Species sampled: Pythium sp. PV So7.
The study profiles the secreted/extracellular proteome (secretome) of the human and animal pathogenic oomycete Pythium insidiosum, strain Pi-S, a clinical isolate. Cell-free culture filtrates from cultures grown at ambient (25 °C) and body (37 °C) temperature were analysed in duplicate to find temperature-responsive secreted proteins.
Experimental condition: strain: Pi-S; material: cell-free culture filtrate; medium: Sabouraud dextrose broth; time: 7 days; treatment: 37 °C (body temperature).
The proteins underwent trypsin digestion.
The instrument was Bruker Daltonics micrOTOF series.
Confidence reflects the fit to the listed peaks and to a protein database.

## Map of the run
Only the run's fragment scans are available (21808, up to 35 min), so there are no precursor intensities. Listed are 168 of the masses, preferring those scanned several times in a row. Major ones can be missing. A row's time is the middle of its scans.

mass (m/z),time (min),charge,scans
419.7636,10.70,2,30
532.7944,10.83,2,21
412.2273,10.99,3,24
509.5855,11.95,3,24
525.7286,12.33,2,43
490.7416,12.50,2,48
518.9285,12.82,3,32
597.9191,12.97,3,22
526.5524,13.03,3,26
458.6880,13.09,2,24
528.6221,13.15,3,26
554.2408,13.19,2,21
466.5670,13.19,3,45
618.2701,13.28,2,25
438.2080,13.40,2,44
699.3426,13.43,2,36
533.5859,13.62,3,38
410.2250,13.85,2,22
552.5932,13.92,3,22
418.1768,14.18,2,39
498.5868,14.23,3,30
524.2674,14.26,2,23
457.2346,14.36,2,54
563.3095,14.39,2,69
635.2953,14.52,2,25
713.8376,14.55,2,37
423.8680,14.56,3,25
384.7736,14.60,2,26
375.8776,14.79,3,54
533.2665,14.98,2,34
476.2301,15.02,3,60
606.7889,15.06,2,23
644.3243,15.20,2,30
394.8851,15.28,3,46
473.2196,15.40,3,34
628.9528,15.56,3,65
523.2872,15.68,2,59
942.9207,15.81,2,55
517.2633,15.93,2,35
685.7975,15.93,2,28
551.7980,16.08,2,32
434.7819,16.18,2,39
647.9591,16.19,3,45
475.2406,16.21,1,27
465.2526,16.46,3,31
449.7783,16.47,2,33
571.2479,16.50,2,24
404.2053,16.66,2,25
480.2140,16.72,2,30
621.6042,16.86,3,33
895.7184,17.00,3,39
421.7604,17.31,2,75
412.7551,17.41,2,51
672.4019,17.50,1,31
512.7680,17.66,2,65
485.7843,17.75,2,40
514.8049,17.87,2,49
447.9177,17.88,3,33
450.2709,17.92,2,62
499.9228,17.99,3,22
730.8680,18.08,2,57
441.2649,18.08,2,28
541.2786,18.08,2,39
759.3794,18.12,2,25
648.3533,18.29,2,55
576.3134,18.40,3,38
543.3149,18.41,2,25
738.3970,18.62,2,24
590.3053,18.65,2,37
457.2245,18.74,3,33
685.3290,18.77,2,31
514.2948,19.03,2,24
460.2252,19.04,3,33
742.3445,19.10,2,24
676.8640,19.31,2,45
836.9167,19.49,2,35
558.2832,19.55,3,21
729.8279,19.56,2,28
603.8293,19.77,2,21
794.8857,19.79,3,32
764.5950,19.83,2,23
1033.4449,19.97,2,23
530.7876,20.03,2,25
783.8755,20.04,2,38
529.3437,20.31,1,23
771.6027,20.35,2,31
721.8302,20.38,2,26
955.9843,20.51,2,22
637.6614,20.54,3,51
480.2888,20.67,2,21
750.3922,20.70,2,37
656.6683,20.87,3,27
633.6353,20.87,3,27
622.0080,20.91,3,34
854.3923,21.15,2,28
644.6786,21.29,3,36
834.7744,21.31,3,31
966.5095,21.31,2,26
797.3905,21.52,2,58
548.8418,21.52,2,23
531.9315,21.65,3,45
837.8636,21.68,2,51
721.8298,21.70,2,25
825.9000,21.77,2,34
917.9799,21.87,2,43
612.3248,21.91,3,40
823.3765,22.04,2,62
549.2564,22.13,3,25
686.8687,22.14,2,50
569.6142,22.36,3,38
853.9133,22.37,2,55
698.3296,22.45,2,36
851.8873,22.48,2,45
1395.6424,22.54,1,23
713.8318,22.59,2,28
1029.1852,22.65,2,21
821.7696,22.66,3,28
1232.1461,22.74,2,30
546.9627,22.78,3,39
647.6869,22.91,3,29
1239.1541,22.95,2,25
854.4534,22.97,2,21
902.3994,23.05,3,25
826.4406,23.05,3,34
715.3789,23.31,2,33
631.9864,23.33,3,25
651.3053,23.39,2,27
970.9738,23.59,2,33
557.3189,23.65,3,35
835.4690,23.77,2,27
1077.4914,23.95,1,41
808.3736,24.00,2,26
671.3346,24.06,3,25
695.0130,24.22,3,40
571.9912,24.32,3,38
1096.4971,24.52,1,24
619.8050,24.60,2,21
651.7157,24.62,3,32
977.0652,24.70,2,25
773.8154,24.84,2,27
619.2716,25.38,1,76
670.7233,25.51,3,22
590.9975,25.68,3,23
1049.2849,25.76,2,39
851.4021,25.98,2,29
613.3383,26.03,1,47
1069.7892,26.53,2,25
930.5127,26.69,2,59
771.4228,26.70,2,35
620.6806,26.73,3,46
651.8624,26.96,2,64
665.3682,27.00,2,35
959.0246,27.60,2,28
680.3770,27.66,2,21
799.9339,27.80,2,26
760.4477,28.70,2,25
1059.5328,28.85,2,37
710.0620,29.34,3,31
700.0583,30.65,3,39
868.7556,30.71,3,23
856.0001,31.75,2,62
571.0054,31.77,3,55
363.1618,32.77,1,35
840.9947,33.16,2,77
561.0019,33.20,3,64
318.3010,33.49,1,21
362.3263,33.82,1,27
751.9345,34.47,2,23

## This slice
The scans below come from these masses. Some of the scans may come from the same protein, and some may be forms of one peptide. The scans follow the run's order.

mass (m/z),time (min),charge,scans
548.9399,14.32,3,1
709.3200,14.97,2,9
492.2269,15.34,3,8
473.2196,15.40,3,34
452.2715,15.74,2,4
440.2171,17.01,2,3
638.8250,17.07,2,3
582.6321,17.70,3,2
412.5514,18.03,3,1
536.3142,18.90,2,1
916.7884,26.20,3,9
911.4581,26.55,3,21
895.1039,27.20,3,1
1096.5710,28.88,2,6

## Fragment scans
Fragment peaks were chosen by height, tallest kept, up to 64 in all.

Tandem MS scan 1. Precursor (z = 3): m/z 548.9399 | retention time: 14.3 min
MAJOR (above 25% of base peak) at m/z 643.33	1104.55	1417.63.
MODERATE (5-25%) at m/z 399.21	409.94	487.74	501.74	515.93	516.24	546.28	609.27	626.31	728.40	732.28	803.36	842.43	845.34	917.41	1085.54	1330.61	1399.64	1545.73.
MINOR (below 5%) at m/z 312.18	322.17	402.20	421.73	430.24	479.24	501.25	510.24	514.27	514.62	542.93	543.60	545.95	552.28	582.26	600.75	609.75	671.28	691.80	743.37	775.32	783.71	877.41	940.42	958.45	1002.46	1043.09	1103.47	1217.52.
Ranked matches:
- VKSINADNC(+57.02)PFSHR (very high)
From: Secreted protein (P43SY_003259, A0AAD5LY09, Pythium insidiosum)
Assignments: 1417.63 y12, 643.33 y5, 1545.73 y13, 546.28 y4, 1399.64 y12-H2O, 842.43 b8, 917.41 y7, 399.21 y3, 1330.61 y11, 609.27 y10++, 803.36 y6, 728.40 b7, 501.74 b9++, 626.31 y5-NH3, 542.93 prec-H2O+++, 322.17 y5++, 1002.46 b9, 421.73 b8++, 312.18 y2, 1217.52 y10, 600.75 y10-NH3++, 1103.47 y9

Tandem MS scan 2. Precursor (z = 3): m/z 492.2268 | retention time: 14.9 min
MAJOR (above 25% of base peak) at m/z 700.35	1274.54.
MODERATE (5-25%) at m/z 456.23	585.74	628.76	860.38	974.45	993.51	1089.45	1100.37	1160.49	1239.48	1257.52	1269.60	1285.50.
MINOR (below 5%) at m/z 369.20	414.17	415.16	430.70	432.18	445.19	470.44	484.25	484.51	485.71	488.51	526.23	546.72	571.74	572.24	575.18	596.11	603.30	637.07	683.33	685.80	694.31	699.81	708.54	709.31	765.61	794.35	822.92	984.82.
Ranked matches:
- SINADNC(+57.02)PFSH(+57.02)R (moderate)
From: Secreted protein (P43SY_003259, A0AAD5LY09, Pythium insidiosum), if the peptide is right
Assignments: 1274.54 y10, 700.35 y5, 1257.52 y10-NH3, 1160.49 y9, 1089.45 y8, 860.38 y6, 628.76 y10-H2O++, 456.23 y3, 369.20 y2, 603.30 y4, 683.33 y5-NH3, 430.70 y6++, 572.24 y9-NH3++, 571.74 y9-H2O++, 694.31 y11++, 685.80 y11-NH3++

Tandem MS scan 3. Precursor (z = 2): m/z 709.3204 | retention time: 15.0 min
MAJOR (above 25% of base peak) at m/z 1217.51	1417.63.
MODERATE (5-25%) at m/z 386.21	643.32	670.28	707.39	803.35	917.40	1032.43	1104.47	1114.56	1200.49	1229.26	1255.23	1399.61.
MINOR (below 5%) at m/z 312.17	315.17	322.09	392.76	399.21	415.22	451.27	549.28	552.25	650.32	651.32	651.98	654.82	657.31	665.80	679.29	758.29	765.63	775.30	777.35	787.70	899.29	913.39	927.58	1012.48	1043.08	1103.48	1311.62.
Relative to scan 1, the neutral mass is about 227.17 Da lighter. The peaks in common include that scan's y3, y5, y6, y7, y9 and y10. Moved by the same mass: scan 1's b9 to 775.30 (b7 here).
Ranked matches:
- SINADNC(+57.02)PFSHR (very high)
From: Secreted protein (P43SY_003259, A0AAD5LY09, Pythium insidiosum)
Assignments: 1217.51 y10, 1032.43 y8, 643.32 y5, 803.35 y6, 917.40 y7, 1200.49 y10-NH3, 386.21 b4, 315.17 b3, 399.21 y3, 552.25 y9++, 1103.48 y9, 665.80 y11++, 775.30 b7, 758.29 b7-NH3, 312.17 y2

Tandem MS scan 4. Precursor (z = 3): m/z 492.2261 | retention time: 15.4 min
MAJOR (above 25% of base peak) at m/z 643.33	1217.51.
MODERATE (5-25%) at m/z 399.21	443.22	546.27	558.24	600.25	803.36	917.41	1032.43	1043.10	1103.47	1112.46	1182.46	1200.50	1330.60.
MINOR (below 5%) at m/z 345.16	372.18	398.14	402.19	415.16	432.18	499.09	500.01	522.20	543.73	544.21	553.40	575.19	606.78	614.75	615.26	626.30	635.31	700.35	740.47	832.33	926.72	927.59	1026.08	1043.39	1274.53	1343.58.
Compared with scan 3, the neutral mass is about 57.03 Da heavier. The peaks in common include scan 3's y3, y5, y6, y7, y8, y9 and y10. Moved by the same mass: scan 3's b7 to 832.33.
Ranked matches:
- (+57.02)-SINADNC(+57.02)PFSHR (moderate)
From: Secreted protein (P43SY_003259, A0AAD5LY09, Pythium insidiosum), if the peptide is right
Assignments: 1217.51 y10, 643.33 y5, 1200.50 y10-NH3, 1032.43 y8, 1103.47 y9, 917.41 y7, 546.27 y4, 600.25 y10-H2O++, 803.36 y6, 399.21 y3, 1330.60 y11, 443.22 b4, 626.30 y5-NH3, 402.19 y6++, 832.33 b7, 372.18 b3, 543.73 y9-NH3++

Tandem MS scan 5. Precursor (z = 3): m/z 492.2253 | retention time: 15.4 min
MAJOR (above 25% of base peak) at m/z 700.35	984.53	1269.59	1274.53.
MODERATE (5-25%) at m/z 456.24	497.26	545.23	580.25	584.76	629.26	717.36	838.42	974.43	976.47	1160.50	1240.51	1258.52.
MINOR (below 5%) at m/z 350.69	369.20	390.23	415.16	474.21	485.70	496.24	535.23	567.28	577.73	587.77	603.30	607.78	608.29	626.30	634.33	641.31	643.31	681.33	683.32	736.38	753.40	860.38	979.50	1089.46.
Relative to scan 3, this peptide measures about 57.03 Da heavier. Shifted by that mass: that scan's y2 to 369.20, y5 to 700.35, y6 to 860.38, y7 to 974.43, y8 to 1089.46.
Ranked matches:
- SINADNC(+57.02)PFSH(+57.02)R (moderate)
From: Secreted protein (P43SY_003259, A0AAD5LY09, Pythium insidiosum), if the peptide is right
Assignments: 1274.53 y10, 700.35 y5, 1160.50 y9, 974.43 y7, 629.26 y10-NH3++, 545.23 y8++, 1089.46 y8, 603.30 y4, 860.38 y6, 369.20 y2, 683.32 y5-NH3

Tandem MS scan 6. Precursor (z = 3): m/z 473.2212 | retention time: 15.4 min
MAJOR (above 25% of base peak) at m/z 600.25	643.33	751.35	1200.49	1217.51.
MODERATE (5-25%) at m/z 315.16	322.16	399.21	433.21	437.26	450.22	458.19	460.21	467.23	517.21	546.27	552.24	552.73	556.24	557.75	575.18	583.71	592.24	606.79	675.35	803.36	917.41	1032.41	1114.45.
Same neutral mass as scan 3, at another charge and at about the same time. Shared peaks include that scan's b3, y3, y5, y6, y7, y8, y9++ and y10.
Ranked matches:
- SINADNC(+57.02)PFSHR (high)
From: Secreted protein (P43SY_003259, A0AAD5LY09, Pythium insidiosum)
Assignments: 1217.51 y10, 643.33 y5, 1200.49 y10-NH3, 600.25 y10-H2O++, 803.36 y6, 552.24 y9++, 917.41 y7, 399.21 y3, 1032.41 y8, 315.16 b3, 322.16 y5++

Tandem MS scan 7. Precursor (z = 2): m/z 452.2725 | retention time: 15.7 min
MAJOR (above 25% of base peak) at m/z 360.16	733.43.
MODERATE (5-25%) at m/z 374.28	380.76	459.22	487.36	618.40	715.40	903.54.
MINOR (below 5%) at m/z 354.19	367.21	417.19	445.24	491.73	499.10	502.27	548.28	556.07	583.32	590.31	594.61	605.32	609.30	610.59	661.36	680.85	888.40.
Ranked matches:
- GIDMIVKK (high)
From: Secreted protein (P43SY_003259, A0AAD5LY09, Pythium insidiosum)
Assignments: 733.43 y6, 360.16 internal IDM, 618.40 y5, 374.28 y3, 487.36 y4, 715.40 y6-H2O, 903.54 prec, 367.21 y6++

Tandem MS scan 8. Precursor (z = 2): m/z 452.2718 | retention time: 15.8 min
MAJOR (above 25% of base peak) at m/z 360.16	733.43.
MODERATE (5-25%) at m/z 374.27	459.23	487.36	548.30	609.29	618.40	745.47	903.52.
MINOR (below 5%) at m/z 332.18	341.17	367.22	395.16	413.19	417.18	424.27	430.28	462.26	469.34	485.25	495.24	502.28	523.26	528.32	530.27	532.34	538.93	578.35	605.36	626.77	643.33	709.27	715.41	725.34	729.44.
Same precursor as scan 7 and at about the same time. The peaks in common include scan 7's y3, y4, y5, y6 and y6++.
Ranked matches:
- GIDMIVKK (very high)
From: Secreted protein (P43SY_003259, A0AAD5LY09, Pythium insidiosum)
Assignments: 733.43 y6, 360.16 internal IDM, 374.27 y3, 618.40 y5, 487.36 y4, 367.22 y6++, 715.41 y6-H2O, 530.27 b5, 417.18 b4

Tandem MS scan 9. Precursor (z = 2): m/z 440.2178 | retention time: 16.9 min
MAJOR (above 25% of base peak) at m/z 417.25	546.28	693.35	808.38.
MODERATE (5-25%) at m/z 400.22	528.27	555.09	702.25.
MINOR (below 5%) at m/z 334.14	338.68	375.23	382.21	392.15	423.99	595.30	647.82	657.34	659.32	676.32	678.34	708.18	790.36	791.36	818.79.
Ranked matches:
- ADFELER (moderate)
- ADFEIER (very low)
Leucine and isoleucine cannot be told apart here.
From: Secreted protein (P43SY_003259, A0AAD5LY09, Pythium insidiosum)
Assignments (top candidate): 693.35 y5, 546.28 y4, 417.25 y3, 808.38 y6, 528.27 y4-H2O, 400.22 y3-NH3, 791.36 y6-NH3, 392.15 internal DFE, 790.36 y6-H2O, 334.14 b3

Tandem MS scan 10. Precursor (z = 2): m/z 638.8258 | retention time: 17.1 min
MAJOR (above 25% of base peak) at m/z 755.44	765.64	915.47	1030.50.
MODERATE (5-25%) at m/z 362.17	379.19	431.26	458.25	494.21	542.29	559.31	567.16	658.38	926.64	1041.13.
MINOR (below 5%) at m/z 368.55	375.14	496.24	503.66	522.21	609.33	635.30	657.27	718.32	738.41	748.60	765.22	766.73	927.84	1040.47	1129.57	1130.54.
Ranked matches:
- FVDC(+57.02)PVQGNIK (very high)
From: Expansin-like EG45 domain-containing protein (P43SY_006843, A0AAD5LCP8, Pythium insidiosum)
Assignments: 1030.50 y9, 755.44 y7, 915.47 y8, 431.26 y4, 559.31 y5, 362.17 b3, 458.25 y8++, 542.29 y5-NH3, 494.21 a4, 658.38 y6, 1129.57 y10, 609.33 internal PVQGNI, 738.41 y7-NH3, 1130.54 b10, 718.32 b6, 522.21 b4, 375.14 internal VDC(+57.02)

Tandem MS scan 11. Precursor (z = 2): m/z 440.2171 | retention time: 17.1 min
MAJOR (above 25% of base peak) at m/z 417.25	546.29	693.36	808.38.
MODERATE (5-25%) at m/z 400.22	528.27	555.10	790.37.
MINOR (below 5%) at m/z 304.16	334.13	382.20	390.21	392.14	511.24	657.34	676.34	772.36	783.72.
Ranked matches:
- ADFELER (moderate)
- ADFEIER (very low)
Leucine and isoleucine cannot be told apart here.
From: Secreted protein (P43SY_003259, A0AAD5LY09, Pythium insidiosum)
Assignments (top candidate): 693.36 y5, 546.29 y4, 417.25 y3, 808.38 y6, 528.27 y4-H2O, 400.22 y3-NH3, 790.37 y6-H2O, 392.14 internal DFE, 304.16 y2, 676.34 y5-NH3, 390.21 internal FEL

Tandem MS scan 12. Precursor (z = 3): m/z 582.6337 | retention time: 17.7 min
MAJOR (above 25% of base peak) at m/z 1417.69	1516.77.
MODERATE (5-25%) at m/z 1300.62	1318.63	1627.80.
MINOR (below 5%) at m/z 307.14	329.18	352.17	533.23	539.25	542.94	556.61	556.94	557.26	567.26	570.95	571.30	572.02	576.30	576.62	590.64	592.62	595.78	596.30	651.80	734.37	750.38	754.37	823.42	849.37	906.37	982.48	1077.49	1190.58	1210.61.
Ranked matches:
- TQVVQILDRC(+57.02)PEC(+57.02)K (very high)
From: Expansin-like EG45 domain-containing protein (P43SY_006843, A0AAD5LCP8, Pythium insidiosum)
Assignments: 1516.77 y12, 1417.69 y11, 1318.63 y10, 1627.80 y13-NH3, 1300.62 y10-H2O, 576.62 prec-H2O+++, 595.78 y9++, 750.38 y12-NH3++, 849.37 y6, 539.25 y8++, 307.14 y2, 1077.49 y8, 1190.58 y9

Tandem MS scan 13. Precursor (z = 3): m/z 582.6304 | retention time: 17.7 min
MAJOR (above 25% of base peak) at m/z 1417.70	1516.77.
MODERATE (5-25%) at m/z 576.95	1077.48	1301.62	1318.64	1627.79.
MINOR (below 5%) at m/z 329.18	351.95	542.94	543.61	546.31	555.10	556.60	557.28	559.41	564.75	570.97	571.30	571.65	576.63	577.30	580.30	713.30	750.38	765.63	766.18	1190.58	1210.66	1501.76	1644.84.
The same precursor as scan 12 and at about the same time. Recurring here: that scan's y8, y9, y10, y11 and y12.
Ranked matches:
- TQVVQILDRC(+57.02)PEC(+57.02)K (high)
From: Expansin-like EG45 domain-containing protein (P43SY_006843, A0AAD5LCP8, Pythium insidiosum)
Assignments: 1516.77 y12, 1417.70 y11, 1318.64 y10, 1627.79 y13-NH3, 1077.48 y8, 576.95 prec-NH3+++, 1301.62 y10-NH3, 1644.84 y13, 1190.58 y9, 329.18 b3, 750.38 y12-NH3++, 576.63 prec-H2O+++

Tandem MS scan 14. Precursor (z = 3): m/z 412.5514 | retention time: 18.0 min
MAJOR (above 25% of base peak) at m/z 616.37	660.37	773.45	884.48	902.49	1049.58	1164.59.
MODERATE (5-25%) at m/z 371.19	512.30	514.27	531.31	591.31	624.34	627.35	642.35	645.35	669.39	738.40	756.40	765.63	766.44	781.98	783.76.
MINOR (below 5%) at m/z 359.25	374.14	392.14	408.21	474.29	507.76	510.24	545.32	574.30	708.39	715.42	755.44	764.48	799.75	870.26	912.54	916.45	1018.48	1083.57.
Ranked matches:
- ADFELERIDK (moderate)
- ADFEIERIDK (very low)
Leucine and isoleucine cannot be told apart here.
From: Secreted protein (P43SY_003259, A0AAD5LY09, Pythium insidiosum)
Assignments (top candidate): 773.45 y6, 902.49 y7, 1049.58 y8, 660.37 y5, 1164.59 y9, 884.48 y7-H2O, 531.31 y4, 642.35 y5-H2O, 392.14 internal DFE, 755.44 y6-H2O

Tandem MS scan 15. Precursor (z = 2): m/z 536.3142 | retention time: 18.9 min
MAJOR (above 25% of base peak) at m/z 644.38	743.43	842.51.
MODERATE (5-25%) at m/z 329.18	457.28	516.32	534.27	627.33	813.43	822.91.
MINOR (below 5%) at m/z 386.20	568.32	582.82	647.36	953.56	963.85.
Against scan 13, the neutral mass is about 674.26 Da lighter. Shared peaks include that scan's b3. Shifted by that mass: that scan's y9 to 516.32 (y4 here), y10 to 644.38 (y5 here), y11 to 743.43 (y6 here), y12 to 842.51 (y7 here).
Ranked matches:
- TQVVQILDR (very high)
From: Expansin-like EG45 domain-containing protein (P43SY_006843, A0AAD5LCP8, Pythium insidiosum)
Assignments: 842.51 y7, 743.43 y6, 644.38 y5, 516.32 y4, 329.18 b3, 386.20 y3-NH3, 953.56 y8-NH3

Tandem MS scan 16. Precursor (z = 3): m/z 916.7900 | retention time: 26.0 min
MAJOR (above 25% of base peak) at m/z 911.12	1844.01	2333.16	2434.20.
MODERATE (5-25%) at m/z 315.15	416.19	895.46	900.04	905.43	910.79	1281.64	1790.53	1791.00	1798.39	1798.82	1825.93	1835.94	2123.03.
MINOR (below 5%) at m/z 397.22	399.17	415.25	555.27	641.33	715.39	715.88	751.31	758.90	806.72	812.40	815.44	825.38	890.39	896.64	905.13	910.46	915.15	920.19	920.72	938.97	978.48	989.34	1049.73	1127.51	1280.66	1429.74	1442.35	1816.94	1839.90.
Ranked matches: unknown

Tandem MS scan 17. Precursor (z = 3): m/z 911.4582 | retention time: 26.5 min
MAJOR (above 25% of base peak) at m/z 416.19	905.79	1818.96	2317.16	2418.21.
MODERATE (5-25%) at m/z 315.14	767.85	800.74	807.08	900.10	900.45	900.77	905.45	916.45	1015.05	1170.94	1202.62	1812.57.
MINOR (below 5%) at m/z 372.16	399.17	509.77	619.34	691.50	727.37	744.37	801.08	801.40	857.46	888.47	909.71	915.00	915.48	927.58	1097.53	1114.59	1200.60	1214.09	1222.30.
Ranked matches: not identified

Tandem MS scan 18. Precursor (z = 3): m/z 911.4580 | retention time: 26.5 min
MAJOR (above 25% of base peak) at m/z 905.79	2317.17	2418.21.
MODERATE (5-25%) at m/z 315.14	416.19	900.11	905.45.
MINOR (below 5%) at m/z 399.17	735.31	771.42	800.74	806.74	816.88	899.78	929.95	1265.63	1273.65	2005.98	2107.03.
Ranked matches:
- WQTPLTFLAGNANPNKDVPETMC(+57.02)K (high)
From: a variant or close relative of Secreted protein (P43SY_003259, A0AAD5LY09, Pythium insidiosum)
Assignments: 2418.21 y22, 2317.17 y21, 905.79 prec-NH3+++, 416.19 b3, 905.45 prec-H2O+++, 315.14 b2, 2107.03 y19, 2005.98 y18, 806.74 y22+++, 399.17 b3-NH3, 1273.65 y23++, 929.95 y17++

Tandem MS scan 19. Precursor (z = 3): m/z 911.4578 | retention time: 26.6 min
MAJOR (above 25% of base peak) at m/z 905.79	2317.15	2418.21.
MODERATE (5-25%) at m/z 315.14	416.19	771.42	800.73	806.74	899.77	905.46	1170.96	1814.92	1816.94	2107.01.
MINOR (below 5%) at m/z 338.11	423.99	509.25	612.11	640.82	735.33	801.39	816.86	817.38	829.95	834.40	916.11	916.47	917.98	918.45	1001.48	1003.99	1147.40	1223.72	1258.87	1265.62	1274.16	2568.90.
Ranked matches: no peptide assigned

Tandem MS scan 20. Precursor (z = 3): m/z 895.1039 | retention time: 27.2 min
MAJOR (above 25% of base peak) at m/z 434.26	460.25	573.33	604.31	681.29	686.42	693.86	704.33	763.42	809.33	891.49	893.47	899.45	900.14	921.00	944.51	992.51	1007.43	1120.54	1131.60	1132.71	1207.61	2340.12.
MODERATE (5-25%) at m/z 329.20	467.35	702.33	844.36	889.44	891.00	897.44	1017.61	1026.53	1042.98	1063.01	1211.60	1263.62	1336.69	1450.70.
Ranked matches: unknown

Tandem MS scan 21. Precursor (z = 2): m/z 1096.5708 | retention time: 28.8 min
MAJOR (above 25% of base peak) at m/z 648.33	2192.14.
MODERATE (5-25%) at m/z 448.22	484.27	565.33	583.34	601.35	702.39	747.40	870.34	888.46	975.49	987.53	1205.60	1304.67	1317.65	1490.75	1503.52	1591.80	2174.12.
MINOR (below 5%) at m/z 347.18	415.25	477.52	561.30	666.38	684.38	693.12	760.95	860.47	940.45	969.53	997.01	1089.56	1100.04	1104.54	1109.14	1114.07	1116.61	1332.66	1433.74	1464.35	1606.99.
Ranked matches: unassigned

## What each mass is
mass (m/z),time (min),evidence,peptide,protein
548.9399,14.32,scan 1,VKSINADNC(+57.02)PFSHR,Secreted protein (A0AAD5LY09)
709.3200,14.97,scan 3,SINADNC(+57.02)PFSHR,Secreted protein (A0AAD5LY09)
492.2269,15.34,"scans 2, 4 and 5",(+57.02)-SINADNC(+57.02)PFSHR (uncertain),"Secreted protein (A0AAD5LY09), if the peptide is right"
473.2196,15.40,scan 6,SINADNC(+57.02)PFSHR,Secreted protein (A0AAD5LY09)
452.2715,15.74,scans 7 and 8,GIDMIVKK,Secreted protein (A0AAD5LY09)
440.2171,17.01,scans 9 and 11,ADFELER (I or L uncertain),Secreted protein (A0AAD5LY09)
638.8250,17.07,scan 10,FVDC(+57.02)PVQGNIK,Expansin-like EG45 domain-containing protein (A0AAD5LCP8)
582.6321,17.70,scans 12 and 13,TQVVQILDRC(+57.02)PEC(+57.02)K,Expansin-like EG45 domain-containing protein (A0AAD5LCP8)
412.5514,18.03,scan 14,ADFELERIDK (I or L uncertain),Secreted protein (A0AAD5LY09)
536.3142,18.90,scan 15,TQVVQILDR,Expansin-like EG45 domain-containing protein (A0AAD5LCP8)
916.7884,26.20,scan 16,not assigned,-
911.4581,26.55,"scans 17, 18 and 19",WQTPLTFLAGNANPNKDVPETMC(+57.02)K,a variant or close relative of Secreted protein (A0AAD5LY09)
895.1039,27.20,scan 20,not assigned,-
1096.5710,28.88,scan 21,not assigned,-

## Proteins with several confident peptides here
- Scans 1, 3, 6, 7, 8, 9, 11, 14 and 18: 6 peptides of Secreted protein (P43SY_003259, A0AAD5LY09, Pythium insidiosum) or of its close relatives. Scans 2, 4 and 5 may belong here too.
- Scans 10, 12, 13 and 15: 3 peptides of Expansin-like EG45 domain-containing protein (P43SY_006843, A0AAD5LCP8, Pythium insidiosum). These scans cover residues 94-107 and 135-145 of its 484 residues.